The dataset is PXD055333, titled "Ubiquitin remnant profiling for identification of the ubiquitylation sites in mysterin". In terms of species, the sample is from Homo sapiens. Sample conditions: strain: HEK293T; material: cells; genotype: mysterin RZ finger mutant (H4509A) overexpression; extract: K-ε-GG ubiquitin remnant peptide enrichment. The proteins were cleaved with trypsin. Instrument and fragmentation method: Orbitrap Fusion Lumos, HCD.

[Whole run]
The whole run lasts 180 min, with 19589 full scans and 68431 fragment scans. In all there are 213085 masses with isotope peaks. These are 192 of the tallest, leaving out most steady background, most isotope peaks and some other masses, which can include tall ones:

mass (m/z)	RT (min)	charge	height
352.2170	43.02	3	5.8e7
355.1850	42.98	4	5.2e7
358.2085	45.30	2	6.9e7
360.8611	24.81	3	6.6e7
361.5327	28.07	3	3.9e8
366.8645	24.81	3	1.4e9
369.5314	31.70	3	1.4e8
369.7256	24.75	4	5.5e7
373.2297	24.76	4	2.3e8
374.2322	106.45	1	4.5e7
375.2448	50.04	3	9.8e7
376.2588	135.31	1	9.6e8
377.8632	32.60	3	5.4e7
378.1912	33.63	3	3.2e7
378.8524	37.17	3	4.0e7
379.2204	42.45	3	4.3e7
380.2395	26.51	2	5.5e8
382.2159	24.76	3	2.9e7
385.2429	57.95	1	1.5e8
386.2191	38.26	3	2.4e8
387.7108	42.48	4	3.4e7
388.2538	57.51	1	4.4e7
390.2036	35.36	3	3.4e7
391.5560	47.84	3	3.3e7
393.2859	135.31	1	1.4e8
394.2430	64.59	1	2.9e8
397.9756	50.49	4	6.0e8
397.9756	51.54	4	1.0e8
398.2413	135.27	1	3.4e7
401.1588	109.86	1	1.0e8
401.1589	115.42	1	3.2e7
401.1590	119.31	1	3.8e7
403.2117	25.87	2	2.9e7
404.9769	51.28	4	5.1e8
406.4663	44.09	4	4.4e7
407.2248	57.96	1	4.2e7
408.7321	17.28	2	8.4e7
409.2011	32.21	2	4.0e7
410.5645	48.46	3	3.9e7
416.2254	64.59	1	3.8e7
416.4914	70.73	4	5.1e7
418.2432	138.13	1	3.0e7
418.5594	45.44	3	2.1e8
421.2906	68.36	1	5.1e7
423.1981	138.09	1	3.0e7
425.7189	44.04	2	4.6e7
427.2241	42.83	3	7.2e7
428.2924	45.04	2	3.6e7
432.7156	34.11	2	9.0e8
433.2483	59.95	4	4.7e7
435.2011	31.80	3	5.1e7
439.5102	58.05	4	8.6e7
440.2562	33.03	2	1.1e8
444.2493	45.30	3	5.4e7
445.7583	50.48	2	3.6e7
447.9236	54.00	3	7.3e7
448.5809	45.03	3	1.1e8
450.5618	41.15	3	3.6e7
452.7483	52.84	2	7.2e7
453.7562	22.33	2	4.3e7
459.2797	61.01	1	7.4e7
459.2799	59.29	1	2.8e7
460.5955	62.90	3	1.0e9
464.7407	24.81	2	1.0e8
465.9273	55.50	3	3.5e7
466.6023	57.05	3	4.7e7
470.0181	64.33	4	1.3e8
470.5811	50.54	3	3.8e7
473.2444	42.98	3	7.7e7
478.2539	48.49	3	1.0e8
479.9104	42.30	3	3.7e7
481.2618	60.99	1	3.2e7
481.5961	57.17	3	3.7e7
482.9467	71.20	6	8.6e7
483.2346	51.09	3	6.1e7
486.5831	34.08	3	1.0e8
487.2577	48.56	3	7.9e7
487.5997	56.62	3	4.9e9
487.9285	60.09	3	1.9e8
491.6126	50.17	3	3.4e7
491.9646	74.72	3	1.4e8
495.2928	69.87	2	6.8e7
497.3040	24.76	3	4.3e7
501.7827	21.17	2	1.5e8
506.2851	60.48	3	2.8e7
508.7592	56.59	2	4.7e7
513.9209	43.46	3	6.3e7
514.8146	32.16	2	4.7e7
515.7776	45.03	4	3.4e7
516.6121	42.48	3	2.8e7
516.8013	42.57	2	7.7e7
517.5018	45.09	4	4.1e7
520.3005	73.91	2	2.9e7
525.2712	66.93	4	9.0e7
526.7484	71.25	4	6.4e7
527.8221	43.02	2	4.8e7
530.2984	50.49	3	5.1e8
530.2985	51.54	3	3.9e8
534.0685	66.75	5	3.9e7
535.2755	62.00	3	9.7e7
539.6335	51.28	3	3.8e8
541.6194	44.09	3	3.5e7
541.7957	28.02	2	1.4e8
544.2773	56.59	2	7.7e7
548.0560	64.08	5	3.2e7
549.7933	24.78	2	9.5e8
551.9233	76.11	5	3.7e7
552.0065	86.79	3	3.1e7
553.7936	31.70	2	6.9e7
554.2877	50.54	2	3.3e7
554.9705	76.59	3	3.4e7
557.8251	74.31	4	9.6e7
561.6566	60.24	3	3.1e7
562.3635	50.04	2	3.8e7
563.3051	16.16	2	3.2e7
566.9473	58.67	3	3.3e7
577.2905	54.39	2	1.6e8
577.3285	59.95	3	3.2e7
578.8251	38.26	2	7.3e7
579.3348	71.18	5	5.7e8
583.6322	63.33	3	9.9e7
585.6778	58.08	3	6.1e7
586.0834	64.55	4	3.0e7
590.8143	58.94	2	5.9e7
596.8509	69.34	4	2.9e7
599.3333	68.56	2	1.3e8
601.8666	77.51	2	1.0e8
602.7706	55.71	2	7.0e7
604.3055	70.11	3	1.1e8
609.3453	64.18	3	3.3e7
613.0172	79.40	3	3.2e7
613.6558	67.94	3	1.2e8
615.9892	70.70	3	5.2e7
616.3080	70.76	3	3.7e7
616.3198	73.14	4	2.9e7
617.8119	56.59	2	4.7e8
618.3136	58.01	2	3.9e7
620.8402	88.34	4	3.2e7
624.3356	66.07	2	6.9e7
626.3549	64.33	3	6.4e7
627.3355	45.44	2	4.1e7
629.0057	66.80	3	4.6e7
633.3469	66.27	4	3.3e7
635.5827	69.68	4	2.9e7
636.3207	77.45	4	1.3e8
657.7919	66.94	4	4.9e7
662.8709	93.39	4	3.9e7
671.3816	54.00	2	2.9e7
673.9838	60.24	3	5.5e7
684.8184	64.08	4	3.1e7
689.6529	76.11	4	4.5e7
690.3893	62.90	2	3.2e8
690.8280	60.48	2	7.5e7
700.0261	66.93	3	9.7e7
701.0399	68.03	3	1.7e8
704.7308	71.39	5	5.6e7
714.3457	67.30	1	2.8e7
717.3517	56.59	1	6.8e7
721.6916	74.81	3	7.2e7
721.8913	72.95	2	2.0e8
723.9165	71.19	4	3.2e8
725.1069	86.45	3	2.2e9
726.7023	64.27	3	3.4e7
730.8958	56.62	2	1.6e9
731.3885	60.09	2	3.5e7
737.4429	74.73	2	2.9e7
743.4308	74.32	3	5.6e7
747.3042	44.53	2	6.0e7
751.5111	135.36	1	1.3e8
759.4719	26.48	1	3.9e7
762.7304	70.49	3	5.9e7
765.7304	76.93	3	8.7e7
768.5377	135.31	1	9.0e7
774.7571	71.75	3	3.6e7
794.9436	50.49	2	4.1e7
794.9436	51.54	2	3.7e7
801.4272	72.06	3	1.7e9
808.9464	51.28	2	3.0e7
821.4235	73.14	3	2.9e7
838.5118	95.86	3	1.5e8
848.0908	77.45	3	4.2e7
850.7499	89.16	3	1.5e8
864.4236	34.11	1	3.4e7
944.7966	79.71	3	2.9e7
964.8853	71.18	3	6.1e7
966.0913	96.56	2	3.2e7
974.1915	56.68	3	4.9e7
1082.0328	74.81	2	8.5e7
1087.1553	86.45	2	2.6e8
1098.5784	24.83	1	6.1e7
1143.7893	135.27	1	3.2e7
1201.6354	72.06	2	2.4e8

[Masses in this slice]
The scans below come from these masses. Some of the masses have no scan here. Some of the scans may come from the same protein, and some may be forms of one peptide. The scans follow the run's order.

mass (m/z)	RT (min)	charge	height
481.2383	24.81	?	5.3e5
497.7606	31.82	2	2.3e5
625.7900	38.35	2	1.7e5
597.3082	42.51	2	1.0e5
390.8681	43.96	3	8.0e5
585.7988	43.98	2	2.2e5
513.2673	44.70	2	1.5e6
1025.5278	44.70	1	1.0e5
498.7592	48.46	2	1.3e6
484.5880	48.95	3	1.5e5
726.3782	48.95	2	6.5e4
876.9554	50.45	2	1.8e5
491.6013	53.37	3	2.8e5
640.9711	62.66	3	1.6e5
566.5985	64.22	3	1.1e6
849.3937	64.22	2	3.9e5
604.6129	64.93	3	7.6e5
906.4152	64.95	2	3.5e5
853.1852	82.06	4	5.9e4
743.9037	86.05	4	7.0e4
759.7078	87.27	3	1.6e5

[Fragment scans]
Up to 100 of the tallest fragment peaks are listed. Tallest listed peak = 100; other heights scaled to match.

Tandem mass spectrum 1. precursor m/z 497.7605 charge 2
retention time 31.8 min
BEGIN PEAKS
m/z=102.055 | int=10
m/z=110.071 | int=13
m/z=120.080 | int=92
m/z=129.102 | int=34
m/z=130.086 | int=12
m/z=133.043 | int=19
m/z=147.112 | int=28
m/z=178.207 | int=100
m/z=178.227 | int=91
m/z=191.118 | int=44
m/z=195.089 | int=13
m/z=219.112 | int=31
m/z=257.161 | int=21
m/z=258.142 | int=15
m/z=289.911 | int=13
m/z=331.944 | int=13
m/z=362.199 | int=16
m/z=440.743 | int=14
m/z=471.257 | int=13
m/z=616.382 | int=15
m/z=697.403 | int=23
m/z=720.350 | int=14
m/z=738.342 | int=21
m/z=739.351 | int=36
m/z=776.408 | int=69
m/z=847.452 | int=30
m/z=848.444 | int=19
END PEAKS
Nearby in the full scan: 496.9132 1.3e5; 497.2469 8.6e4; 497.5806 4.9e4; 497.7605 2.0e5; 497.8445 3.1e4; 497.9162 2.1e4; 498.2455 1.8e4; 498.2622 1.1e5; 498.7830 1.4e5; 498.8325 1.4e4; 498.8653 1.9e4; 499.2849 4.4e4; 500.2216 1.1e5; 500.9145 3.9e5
Proposed peptide: FAC[Carbamidomethyl]K[GG]VQK - very likely
Peak labels: 120.080 (immonium F); 776.408 (y(5)); 191.118 (a(2)); 129.102 (y(1)-H2O); 219.112 (b(2)); 847.452 (y(6)); 147.112 (y(1)); 257.161 (y(2)-H2O); 133.043 (immonium C(cam)); 616.382 (y(4)); 258.142 (y(2)-NH3); 720.350 (b(5)); 130.086 (y(1)-NH3)

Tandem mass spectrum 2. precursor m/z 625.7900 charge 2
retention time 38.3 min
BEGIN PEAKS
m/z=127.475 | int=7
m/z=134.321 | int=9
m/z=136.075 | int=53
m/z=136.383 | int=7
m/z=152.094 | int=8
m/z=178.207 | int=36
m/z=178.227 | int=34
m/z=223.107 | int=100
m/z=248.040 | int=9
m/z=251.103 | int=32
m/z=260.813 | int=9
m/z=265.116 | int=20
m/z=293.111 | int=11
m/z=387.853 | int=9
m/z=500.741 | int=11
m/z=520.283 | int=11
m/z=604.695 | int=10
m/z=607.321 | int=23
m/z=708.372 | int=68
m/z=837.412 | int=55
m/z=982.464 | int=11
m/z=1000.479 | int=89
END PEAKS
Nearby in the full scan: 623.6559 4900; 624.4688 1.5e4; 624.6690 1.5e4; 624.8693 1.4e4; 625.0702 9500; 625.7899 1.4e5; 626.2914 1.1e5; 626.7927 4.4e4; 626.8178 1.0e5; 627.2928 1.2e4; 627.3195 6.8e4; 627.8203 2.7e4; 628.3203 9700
Proposed peptide: SYYETSK[GG]MK - likely; else SYYETSKMK[GG] - long shot
The doubt is over which residue is modified.
Peak labels, taking the likeliest candidate: 223.107 (a(2)); 1000.479 (y(7)); 708.372 (y(5)); 837.412 (y(6)); 136.075 (immonium Y); 251.103 (b(2)); 607.321 (y(4)); 265.116 (internal YE-CO); 293.111 (internal YE); 500.741 (y(7) 2+); 520.283 (y(3)); 982.464 (y(7)-H2O)

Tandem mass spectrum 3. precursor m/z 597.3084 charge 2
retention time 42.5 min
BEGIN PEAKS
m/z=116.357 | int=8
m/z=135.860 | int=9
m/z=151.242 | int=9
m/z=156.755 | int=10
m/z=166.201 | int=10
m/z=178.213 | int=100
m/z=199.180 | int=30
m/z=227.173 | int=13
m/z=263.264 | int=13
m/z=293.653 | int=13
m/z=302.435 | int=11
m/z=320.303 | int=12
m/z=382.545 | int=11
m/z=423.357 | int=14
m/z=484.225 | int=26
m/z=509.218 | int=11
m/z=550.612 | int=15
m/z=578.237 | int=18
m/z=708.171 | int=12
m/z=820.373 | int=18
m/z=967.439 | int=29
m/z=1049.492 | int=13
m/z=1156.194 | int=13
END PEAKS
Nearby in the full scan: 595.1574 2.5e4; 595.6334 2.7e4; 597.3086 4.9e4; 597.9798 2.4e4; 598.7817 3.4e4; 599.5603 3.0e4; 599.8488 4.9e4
Proposed peptide: LIFK[GG]NC[Carbamidomethyl]ER - very likely
Peak labels: 199.180 (a(2)); 967.439 (y(6)); 484.225 (y(6) 2+); 578.237 (y(4)); 820.373 (y(5)); 227.173 (b(2))

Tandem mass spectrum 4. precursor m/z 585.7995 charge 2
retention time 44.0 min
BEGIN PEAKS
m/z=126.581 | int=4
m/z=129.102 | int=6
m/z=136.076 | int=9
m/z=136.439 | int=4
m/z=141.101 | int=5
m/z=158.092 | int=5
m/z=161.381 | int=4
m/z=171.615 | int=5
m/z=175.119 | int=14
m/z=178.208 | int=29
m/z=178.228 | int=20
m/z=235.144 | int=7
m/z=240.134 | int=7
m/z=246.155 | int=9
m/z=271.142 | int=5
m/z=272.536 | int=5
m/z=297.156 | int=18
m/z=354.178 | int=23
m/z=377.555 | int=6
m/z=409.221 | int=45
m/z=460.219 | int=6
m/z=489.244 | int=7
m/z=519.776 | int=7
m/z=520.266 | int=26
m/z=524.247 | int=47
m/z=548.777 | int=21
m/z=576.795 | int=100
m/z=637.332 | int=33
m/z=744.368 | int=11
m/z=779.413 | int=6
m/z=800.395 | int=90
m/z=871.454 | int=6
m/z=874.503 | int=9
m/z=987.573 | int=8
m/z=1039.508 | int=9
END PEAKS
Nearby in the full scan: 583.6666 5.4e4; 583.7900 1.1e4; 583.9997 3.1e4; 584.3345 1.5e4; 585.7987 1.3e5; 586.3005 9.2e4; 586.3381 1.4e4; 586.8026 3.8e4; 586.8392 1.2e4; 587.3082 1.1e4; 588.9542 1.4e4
Proposed peptide: QK[GG]YLDYAR - near certain
Peak labels: 576.795 (p-H2O 2+); 800.395 (y(6)); 524.247 (y(4)); 409.221 (y(3)); 637.332 (y(5)); 354.178 (b(2)-NH3); 175.119 (y(1)); 744.368 (b(5)-H2O); 246.155 (y(2)); 136.076 (immonium Y); 158.092 (y(1)-NH3)

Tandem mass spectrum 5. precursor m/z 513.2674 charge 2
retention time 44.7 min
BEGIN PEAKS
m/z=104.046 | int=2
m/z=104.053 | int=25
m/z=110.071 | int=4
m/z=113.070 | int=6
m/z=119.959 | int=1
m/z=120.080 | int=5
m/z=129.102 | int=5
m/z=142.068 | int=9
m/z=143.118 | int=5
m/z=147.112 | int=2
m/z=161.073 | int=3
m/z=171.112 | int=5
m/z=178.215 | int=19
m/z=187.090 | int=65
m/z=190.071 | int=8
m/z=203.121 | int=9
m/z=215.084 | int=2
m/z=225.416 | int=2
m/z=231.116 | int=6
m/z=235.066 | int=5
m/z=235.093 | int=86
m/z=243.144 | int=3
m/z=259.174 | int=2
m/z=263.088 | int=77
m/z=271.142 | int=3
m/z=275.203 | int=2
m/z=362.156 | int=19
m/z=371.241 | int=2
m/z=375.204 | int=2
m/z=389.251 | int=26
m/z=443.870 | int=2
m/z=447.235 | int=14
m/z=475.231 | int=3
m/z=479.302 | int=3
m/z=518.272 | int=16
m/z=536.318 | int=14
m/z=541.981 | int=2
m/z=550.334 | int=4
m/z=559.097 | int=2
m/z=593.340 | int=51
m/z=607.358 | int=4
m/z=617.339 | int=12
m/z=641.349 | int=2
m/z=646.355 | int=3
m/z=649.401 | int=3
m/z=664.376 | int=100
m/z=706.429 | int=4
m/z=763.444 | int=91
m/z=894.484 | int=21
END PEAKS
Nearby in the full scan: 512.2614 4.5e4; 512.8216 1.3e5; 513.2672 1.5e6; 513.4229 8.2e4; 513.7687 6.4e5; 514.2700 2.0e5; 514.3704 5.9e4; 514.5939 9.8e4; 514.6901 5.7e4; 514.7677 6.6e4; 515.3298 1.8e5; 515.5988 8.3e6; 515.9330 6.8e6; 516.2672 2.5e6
Proposed peptide: MMVAGFK[GG]K - near certain
Peak labels: 664.376 (y(5)); 763.444 (y(6)); 235.093 (a(2)); 263.088 (b(2)); 593.340 (y(4)); 389.251 (y(2)); 104.053 (immonium M); 894.484 (y(7)); 362.156 (b(3)); 518.272 (internal AGFK[GG]); 447.235 (internal GFK[GG]); 536.318 (y(3)); 203.121 (internal MV-CO); 231.116 (internal MV); 120.080 (immonium F); 129.102 (y(1)-H2O); 143.118 (internal VA-CO); 171.112 (internal VA); 375.204 (internal VAGF); 147.112 (y(1)); 371.241 (y(2)-H2O)

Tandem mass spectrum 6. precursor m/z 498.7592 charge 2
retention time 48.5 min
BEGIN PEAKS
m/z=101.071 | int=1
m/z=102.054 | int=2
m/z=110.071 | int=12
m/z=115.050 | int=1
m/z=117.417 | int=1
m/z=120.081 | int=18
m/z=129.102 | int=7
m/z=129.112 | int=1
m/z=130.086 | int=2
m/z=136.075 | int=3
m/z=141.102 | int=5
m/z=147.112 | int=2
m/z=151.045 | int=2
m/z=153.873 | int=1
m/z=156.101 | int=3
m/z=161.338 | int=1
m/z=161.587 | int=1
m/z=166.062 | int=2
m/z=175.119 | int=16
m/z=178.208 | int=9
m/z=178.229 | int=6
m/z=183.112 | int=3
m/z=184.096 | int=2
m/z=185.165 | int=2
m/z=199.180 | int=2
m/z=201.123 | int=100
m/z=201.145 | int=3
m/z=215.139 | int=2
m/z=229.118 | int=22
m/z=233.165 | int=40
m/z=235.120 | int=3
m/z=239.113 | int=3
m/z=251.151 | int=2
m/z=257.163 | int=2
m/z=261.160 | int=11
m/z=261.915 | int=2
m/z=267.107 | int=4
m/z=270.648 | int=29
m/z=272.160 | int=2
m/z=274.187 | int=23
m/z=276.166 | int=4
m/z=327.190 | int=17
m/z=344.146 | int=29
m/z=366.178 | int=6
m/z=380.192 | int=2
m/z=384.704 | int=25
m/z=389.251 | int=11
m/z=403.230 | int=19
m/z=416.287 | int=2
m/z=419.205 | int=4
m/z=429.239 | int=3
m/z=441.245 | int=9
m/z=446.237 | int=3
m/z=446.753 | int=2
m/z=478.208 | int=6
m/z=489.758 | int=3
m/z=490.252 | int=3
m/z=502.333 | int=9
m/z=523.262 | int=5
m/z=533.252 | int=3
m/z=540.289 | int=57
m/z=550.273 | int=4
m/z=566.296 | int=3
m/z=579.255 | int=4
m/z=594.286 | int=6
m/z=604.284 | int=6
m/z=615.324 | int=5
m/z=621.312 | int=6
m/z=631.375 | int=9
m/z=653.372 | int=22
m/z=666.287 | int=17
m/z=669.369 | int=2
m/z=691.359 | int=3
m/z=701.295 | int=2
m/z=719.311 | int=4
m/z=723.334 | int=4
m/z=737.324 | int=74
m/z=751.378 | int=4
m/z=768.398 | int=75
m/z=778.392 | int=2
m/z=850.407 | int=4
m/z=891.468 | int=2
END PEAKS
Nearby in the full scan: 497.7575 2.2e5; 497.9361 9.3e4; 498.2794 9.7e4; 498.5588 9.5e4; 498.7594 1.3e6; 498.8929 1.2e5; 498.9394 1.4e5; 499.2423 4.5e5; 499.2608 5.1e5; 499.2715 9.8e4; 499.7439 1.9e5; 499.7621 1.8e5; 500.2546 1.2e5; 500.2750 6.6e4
Proposed peptide: DIDIHEVR - near certain
Peak labels: 201.123 (a(2)); 768.398 (y(6)); 540.289 (y(4)); 270.648 (y(4) 2+); 344.146 (b(3)); 384.704 (y(6) 2+); 274.187 (y(2)); 229.118 (b(2)); 653.372 (y(5)); 403.230 (y(3)); 327.190 (y(5) 2+); 175.119 (y(1)); 110.071 (immonium H); 441.245 (y(7) 2+); 594.286 (b(5)); 366.178 (internal DIH); 523.262 (y(4)-NH3); 751.378 (y(6)-NH3); 723.334 (b(6)); 267.107 (internal HE); 566.296 (a(5)); 239.113 (internal HE-CO); 489.758 (p-H2O 2+); 251.151 (internal IH); 380.192 (internal IHE); 257.163 (y(2)-NH3); 102.054 (immonium E); 129.112 (immonium R)

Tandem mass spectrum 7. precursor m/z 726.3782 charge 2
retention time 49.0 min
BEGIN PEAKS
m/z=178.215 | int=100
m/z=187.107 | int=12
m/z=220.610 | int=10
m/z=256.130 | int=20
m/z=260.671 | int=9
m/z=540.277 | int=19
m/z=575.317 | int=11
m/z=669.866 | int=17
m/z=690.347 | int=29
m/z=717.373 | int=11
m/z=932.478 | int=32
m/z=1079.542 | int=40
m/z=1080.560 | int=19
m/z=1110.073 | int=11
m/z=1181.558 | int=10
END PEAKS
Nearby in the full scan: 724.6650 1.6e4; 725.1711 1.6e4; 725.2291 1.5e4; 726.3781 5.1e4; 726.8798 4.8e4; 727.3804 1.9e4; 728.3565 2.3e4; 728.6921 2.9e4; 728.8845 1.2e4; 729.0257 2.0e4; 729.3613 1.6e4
Proposed peptide: VSSVFK[GG]DEATVR - very likely
Peak labels: 1079.542 (y(8)); 932.478 (y(7)); 690.347 (y(6)); 256.130 (b(3)-H2O); 540.277 (y(8) 2+); 187.107 (b(2)); 575.317 (y(5)); 717.373 (p-H2O 2+)

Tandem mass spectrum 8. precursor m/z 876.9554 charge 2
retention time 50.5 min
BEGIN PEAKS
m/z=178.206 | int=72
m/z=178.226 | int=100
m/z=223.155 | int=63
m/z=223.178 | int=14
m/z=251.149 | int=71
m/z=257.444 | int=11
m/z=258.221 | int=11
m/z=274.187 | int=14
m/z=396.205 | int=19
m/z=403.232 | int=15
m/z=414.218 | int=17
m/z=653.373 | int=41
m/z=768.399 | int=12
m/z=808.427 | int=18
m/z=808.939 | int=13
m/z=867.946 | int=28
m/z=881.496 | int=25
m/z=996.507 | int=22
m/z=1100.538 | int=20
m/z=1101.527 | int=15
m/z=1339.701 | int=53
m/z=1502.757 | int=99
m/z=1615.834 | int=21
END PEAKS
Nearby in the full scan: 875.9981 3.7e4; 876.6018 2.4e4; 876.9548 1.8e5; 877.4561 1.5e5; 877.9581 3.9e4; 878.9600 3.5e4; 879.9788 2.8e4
Against scan 6, this peptide measures about 756.39 Da heavier. Recurring here: scan 6's y(2), y(3), y(5) and y(6). Moved by the same mass: scan 6's b(3) to 1100.538 (b(8) here).
Proposed peptide: HLYTK[GG]DIDIHEVR - near certain
Peak labels: 1502.757 (y(11)); 251.149 (b(2)); 223.155 (a(2)); 1339.701 (y(10)); 653.373 (y(5)); 867.946 (p-H2O 2+); 881.496 (y(7)); 996.507 (y(8)); 1615.834 (y(12)); 1100.538 (b(8)); 396.205 (b(3)-H2O); 808.427 (y(12) 2+); 414.218 (b(3)); 403.232 (y(3)); 274.187 (y(2)); 768.399 (y(6))

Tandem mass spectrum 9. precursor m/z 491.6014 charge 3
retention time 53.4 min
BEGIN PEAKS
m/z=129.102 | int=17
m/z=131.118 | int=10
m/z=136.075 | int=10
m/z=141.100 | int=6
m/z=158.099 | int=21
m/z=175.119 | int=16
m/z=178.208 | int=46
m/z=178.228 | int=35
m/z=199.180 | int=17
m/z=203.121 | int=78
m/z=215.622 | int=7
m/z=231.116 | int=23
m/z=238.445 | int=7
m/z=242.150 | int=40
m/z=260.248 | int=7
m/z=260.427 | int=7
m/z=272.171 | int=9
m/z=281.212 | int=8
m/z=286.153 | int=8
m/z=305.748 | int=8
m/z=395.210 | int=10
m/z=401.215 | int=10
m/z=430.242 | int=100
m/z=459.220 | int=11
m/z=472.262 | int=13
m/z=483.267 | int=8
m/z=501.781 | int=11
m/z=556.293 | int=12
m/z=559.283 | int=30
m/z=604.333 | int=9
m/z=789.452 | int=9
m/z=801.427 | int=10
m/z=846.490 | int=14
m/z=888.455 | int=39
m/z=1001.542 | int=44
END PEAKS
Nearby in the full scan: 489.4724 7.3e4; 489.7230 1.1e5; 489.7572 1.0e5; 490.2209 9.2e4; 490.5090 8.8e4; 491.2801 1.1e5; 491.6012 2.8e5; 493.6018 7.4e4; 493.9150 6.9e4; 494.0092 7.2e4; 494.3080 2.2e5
Proposed peptide: MVLQLSK[GG]EPSAR - near certain
Peak labels: 430.242 (y(4)); 203.121 (a(2)); 1001.542 (y(8)); 242.150 (internal LQ); 888.455 (y(7)); 559.283 (y(5)); 231.116 (b(2)); 175.119 (y(1)); 472.262 (b(4)); 556.293 (y(9)-H2O 2+); 459.220 (internal SK[GG]E); 801.427 (y(6)); 401.215 (y(6) 2+); 215.622 (y(4) 2+)

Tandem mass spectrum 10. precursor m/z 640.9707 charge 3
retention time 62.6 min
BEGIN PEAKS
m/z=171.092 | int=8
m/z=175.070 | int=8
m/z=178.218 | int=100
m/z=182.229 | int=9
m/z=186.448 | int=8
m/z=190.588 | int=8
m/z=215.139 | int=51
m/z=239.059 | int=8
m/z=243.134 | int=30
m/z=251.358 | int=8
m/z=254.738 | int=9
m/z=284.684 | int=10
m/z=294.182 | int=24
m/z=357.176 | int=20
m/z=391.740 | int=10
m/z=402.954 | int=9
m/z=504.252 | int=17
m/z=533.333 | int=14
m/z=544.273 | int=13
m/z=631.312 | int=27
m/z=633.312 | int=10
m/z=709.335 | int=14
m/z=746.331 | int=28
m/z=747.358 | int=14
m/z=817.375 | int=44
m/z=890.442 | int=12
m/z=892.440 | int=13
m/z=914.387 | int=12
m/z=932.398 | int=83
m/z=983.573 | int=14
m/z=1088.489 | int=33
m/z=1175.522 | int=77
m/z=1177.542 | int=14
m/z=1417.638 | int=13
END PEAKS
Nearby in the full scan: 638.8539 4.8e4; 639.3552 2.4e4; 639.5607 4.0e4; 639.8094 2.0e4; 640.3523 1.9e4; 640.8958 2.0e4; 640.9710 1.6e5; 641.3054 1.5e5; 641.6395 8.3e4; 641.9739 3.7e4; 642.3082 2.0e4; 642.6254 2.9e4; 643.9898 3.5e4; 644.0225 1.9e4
Proposed peptide: IENFK[GG]SGVDADSSYFK - near certain
Peak labels: 932.398 (y(8)); 1175.522 (y(11)); 215.139 (a(2)); 817.375 (y(7)); 1088.489 (y(10)); 243.134 (b(2)); 746.331 (y(6)); 631.312 (y(5)); 294.182 (y(2)); 357.176 (b(3)); 504.252 (b(4)); 709.335 (y(12) 2+); 1417.638 (y(12)); 544.273 (y(4)); 890.442 (b(7)); 914.387 (y(8)-H2O); 175.070 (internal SS)

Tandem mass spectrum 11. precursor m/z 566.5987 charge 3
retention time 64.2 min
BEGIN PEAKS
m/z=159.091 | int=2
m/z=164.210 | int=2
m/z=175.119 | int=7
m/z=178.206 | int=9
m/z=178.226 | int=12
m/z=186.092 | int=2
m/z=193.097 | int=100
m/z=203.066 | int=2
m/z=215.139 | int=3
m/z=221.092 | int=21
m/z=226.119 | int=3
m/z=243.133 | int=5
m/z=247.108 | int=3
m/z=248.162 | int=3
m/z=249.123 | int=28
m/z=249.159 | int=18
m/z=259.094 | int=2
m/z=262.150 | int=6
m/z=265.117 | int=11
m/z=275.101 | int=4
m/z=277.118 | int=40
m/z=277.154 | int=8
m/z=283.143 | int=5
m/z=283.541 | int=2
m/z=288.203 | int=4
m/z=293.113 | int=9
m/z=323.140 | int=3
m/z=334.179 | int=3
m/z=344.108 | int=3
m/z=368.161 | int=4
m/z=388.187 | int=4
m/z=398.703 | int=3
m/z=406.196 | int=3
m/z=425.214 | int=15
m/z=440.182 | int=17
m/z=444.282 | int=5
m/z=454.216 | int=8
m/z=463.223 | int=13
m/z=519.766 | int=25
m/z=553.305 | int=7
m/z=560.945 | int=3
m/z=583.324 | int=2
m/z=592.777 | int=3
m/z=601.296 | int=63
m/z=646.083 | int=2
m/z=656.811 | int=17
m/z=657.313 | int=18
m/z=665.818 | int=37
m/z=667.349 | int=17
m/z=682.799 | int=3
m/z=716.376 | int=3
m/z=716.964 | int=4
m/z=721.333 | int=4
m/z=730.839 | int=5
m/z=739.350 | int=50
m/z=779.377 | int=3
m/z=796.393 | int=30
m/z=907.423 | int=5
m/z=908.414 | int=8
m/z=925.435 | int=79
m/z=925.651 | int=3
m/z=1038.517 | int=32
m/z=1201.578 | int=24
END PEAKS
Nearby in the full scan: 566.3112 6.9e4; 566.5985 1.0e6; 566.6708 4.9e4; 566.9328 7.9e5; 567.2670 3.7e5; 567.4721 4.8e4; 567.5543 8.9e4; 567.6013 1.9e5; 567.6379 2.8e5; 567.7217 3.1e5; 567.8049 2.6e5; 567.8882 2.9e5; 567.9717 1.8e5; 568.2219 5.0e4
Proposed peptide: GYFEYIEENKYSR - near certain
Peak labels: 193.097 (a(2)); 925.435 (y(7)); 601.296 (y(9) 2+); 739.350 (y(11) 2+); 277.118 (internal FE); 665.818 (y(10) 2+); 1038.517 (y(8)); 796.393 (y(6)); 249.123 (internal FE-CO); 519.766 (y(8) 2+); 1201.578 (y(9)); 221.092 (b(2)); 657.313 (y(10)-H2O 2+ isotope); 656.811 (y(10)-H2O 2+); 667.349 (y(5)); 440.182 (internal YFE); 425.214 (y(3)); 463.223 (y(7) 2+); 265.117 (internal EY-CO); 293.113 (internal EY); 908.414 (y(7)-NH3); 277.154 (y(4) 2+); 454.216 (y(7)-H2O 2+); 553.305 (y(4)); 175.119 (y(1)); 262.150 (y(2)); 907.423 (y(7)-H2O); 243.133 (internal IE); 730.839 (y(11)-NH3 2+); 388.187 (internal EYI-H2O); 368.161 (b(3)); 275.101 (internal EY-H2O); 398.703 (y(6) 2+); 592.777 (y(9)-NH3 2+); 215.139 (internal IE-CO); 334.179 (y(5) 2+); 779.377 (y(6)-NH3); 406.196 (internal EYI); 259.094 (internal EE)

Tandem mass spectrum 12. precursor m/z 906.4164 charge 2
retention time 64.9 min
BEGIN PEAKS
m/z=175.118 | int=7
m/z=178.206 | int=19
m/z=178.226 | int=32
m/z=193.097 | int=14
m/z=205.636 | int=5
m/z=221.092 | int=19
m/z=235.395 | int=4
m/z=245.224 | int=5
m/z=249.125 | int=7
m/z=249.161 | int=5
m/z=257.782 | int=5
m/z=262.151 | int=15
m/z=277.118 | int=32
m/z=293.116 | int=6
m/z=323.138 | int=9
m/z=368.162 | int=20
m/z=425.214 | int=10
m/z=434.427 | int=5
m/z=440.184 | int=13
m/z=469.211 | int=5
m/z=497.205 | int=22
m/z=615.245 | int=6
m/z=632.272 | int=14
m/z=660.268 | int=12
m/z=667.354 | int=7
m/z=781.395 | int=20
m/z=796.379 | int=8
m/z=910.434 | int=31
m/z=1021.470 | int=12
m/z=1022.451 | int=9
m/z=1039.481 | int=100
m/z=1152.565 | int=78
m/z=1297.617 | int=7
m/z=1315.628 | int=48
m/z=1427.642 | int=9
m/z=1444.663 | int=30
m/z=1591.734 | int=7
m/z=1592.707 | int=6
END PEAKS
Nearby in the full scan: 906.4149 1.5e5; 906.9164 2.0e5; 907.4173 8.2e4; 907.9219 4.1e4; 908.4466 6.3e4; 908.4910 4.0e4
Compared with scan 11, this peptide measures about 114.04 Da heavier. The peaks in common include that scan's b(2), b(3), y(1), y(2) and y(3). Shifted by that mass: that scan's y(4) to 667.354, y(5) to 781.395, y(6) to 910.434, y(7) to 1039.481, y(8) to 1152.565.
Proposed peptide: GYFEYIEENK[GG]YSR - near certain
Peak labels: 1039.481 (y(7)); 1152.565 (y(8)); 1315.628 (y(9)); 277.118 (internal FE); 910.434 (y(6)); 1444.663 (y(10)); 497.205 (b(4)); 781.395 (y(5)); 368.162 (b(3)); 221.092 (b(2)); 262.151 (y(2)); 193.097 (a(2)); 632.272 (a(5)); 440.184 (internal YFE); 660.268 (b(5)); 1021.470 (y(7)-H2O); 425.214 (y(3)); 1427.642 (y(10)-NH3); 1022.451 (y(7)-NH3); 796.379 (y(11) 2+); 175.118 (y(1)); 667.354 (y(4)); 1297.617 (y(9)-H2O); 249.125 (internal FE-CO); 1591.734 (y(11)); 293.116 (internal EY); 469.211 (a(4))

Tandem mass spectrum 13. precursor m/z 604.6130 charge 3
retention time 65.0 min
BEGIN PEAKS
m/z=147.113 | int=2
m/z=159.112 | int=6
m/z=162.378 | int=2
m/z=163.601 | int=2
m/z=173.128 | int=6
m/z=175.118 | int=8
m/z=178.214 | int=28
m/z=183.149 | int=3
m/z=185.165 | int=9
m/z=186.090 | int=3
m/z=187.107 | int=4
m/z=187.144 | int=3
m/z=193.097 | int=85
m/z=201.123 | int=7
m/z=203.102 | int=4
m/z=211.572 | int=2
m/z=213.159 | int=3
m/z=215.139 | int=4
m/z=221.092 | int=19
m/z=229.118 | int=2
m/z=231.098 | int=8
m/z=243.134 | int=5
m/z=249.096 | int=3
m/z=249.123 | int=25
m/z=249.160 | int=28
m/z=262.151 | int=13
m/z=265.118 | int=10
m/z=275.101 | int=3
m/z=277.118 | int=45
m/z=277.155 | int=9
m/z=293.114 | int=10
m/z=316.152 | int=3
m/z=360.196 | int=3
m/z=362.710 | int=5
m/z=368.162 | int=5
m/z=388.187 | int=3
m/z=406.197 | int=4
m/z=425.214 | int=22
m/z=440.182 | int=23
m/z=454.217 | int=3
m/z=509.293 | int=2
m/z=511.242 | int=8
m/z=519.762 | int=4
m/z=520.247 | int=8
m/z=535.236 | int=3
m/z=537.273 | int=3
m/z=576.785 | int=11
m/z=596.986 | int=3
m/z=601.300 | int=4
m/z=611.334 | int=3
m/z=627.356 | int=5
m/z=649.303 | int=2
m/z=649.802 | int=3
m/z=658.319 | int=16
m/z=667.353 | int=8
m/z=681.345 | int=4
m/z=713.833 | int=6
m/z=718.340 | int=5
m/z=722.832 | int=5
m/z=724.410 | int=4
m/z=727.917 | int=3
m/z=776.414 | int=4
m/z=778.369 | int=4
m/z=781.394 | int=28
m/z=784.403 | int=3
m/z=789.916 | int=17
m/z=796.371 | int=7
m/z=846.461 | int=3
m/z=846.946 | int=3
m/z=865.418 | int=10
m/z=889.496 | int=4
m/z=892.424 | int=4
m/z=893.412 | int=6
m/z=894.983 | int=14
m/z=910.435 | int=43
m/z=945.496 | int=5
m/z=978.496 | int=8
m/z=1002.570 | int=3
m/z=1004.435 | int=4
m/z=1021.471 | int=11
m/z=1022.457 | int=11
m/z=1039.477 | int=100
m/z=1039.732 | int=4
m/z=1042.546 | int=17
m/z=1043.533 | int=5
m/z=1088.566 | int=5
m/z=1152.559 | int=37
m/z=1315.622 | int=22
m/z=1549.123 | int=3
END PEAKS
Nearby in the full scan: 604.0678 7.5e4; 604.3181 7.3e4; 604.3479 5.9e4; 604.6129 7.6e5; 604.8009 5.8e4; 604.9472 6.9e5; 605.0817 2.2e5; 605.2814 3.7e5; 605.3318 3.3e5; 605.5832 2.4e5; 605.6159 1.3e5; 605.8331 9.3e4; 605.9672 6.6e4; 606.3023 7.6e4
Same neutral mass as scan 12, in a different charge state and at about the same time. Recurring here: that scan's y(3), y(4), y(5), y(6), y(7), y(8), y(9) and y(11) 2+.
Proposed peptide: GYFEYIEENK[GG]YSR - near certain
Peak labels: 1039.477 (y(7)); 193.097 (a(2)); 277.118 (internal FE); 910.435 (y(6)); 1152.559 (y(8)); 781.394 (y(5)); 249.160 (internal YI-CO); 249.123 (internal FE-CO); 440.182 (internal YFE); 425.214 (y(3)); 1315.622 (y(9)); 221.092 (b(2)); 658.319 (y(9) 2+); 262.151 (y(2)); 1021.471 (y(7)-H2O); 1022.457 (y(7)-NH3); 576.785 (y(8) 2+); 293.114 (internal EY); 265.118 (internal EY-CO); 277.155 (internal YI); 511.242 (y(7)-H2O 2+); 175.118 (y(1)); 667.353 (y(4)); 520.247 (y(7) 2+); 796.371 (y(11) 2+); 713.833 (y(10)-H2O 2+); 893.412 (y(6)-NH3); 722.832 (y(10) 2+); 243.134 (internal IE); 368.162 (b(3)); 215.139 (internal IE-CO); 892.424 (y(6)-H2O); 406.197 (internal EYI); 649.802 (y(9)-NH3 2+); 388.187 (internal EYI-H2O); 535.236 (internal EYIE); 275.101 (internal EY-H2O)

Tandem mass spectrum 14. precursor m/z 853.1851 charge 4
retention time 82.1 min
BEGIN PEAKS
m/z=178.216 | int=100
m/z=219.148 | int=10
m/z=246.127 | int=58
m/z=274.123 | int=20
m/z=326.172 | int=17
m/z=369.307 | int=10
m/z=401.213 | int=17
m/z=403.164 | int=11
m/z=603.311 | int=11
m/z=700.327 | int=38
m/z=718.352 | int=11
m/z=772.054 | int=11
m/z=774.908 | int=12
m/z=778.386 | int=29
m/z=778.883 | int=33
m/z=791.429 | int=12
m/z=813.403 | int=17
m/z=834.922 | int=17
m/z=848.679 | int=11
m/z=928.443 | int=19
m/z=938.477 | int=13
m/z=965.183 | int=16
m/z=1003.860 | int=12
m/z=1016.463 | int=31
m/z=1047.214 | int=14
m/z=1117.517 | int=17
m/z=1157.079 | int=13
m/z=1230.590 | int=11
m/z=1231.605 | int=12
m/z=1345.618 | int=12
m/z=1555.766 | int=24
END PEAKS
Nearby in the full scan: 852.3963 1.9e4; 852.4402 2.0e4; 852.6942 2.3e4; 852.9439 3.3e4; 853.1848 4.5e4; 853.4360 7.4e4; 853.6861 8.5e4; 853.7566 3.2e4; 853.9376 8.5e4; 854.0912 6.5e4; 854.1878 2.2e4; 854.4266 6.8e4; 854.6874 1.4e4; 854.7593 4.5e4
Proposed peptide: C[Carbamidomethyl]LEN[Deamidated]GNLK[GG]EKDILVLPLDLTDTGSHEAATK - likely; else C[Carbamidomethyl]LENGN[Deamidated]LK[GG]EKDILVLPLDLTDTGSHEAATK - long shot
Peak labels, taking the likeliest candidate: 246.127 (a(2)); 778.883 (y(15) 2+ isotope); 1016.463 (y(10)); 778.386 (y(15) 2+); 1555.766 (y(15)); 274.123 (b(2)); 1117.517 (y(11)); 813.403 (b(13)-NH3 2+); 326.172 (internal PLD); 834.922 (y(16) 2+); 1345.618 (y(13)); 848.679 (p-H2O 4+); 1230.590 (y(12)); 403.164 (b(3))

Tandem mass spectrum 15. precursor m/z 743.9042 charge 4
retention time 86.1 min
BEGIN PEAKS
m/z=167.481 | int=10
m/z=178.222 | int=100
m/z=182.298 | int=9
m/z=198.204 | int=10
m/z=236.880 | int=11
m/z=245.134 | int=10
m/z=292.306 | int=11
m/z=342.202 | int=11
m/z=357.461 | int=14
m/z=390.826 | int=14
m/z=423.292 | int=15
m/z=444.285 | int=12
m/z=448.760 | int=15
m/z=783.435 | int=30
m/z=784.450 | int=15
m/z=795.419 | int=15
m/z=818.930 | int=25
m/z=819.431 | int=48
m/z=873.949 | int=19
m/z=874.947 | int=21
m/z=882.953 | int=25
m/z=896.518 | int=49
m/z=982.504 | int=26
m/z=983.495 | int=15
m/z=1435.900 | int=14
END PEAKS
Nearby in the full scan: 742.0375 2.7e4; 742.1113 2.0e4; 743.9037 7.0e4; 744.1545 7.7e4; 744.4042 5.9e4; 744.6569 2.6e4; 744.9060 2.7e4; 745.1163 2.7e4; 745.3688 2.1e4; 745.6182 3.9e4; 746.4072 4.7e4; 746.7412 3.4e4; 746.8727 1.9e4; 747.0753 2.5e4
Proposed peptide: LGPK[GG]SSVLIAQQTDTSDPEKVVSAFLK - toss-up
Peak labels: 896.518 (b(8)); 819.431 (y(15) 2+ isotope); 783.435 (b(7)); 982.504 (y(18) 2+); 882.953 (y(16) 2+); 818.930 (y(15) 2+); 873.949 (y(16)-H2O 2+); 448.760 (b(8) 2+)

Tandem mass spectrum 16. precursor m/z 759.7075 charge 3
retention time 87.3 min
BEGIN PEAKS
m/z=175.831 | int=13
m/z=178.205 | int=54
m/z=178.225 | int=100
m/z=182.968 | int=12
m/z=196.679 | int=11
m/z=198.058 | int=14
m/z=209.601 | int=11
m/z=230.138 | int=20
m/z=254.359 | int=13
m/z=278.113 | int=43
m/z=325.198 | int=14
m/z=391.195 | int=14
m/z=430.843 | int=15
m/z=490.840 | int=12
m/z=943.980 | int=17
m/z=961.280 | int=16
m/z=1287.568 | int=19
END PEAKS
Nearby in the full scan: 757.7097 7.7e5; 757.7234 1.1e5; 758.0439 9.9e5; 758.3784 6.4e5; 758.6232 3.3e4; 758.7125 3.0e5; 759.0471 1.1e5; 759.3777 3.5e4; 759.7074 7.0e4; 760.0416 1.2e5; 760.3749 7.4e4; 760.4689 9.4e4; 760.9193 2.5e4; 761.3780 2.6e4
Proposed peptide: YNILGTNTIMDK[GG]MM[Oxidation]VAGFK - long shot; else YNILGTNTIMDK[GG]M[Oxidation]MVAGFK - long shot; else YNILGTNTIM[Oxidation]DKMMVAGFK[GG] - long shot; else YNILGTNTIM[Oxidation]DK[GG]MMVAGFK - long shot
The doubt is over which residue is modified.
Peak labels, taking the likeliest candidate: 278.113 (b(2)); 1287.568 (y(10)); 943.980 (y(16) 2+); 391.195 (b(3))

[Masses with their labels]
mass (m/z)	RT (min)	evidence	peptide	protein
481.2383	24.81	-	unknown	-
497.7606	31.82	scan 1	FAC[Carbamidomethyl]K[GG]VQK	MAGED2
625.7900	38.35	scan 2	SYYETSK[GG]MK (site uncertain)	MAGED2
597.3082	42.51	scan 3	LIFK[GG]NC[Carbamidomethyl]ER	TRIM33
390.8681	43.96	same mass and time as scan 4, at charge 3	QK[GG]YLDYAR	MAGED2
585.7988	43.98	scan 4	QK[GG]YLDYAR	MAGED2
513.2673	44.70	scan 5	MMVAGFK[GG]K	HNRNPU
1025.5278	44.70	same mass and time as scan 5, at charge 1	MMVAGFK[GG]K	HNRNPU
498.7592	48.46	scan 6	DIDIHEVR	HNRNPU
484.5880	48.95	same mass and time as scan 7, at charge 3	VSSVFK[GG]DEATVR	RANGAP1
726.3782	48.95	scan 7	VSSVFK[GG]DEATVR	RANGAP1
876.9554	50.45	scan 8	HLYTK[GG]DIDIHEVR	HNRNPU
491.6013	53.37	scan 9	MVLQLSK[GG]EPSAR	CNOT9
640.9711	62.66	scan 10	IENFK[GG]SGVDADSSYFK	DHRS7
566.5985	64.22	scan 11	GYFEYIEENKYSR	HNRNPU
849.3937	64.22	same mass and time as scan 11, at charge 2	GYFEYIEENKYSR	HNRNPU
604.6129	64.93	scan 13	GYFEYIEENK[GG]YSR	HNRNPU
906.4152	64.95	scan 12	GYFEYIEENK[GG]YSR	HNRNPU
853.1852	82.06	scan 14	C[Carbamidomethyl]LEN[Deamidated]GNLK[GG]EKDILVLPLDLTDTGSHEAATK (uncertain)	DHRS7
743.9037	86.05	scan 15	LGPK[GG]SSVLIAQQTDTSDPEKVVSAFLK (uncertain)	RANGAP1, if the peptide is right
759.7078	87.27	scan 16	YNILGTNTIMDK[GG]MM[Oxidation]VAGFK (only a guess)	HNRNPU, if the peptide is right

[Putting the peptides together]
- Scans 1, 2 and 4: 3 peptides of Melanoma-associated antigen D2 (MAGED2, Q9UNF1). These scans cover residues 423-430, 447-455 and 459-465 of its 606 residues.
- Scans 5, 6, 8, 11, 12 and 13: 4 peptides of Heterogeneous nuclear ribonucleoprotein U (HNRNPU, Q00839). These scans cover residues 256-268, 348-360 and 537-544 of its 825 residues. Scan 16 may belong here too.
- Scans 10 and 14: 2 peptides of Dehydrogenase/reductase SDR family member 7 (DHRS7, Q9Y394). These scans cover residues 94-123 and 317-332 of its 339 residues.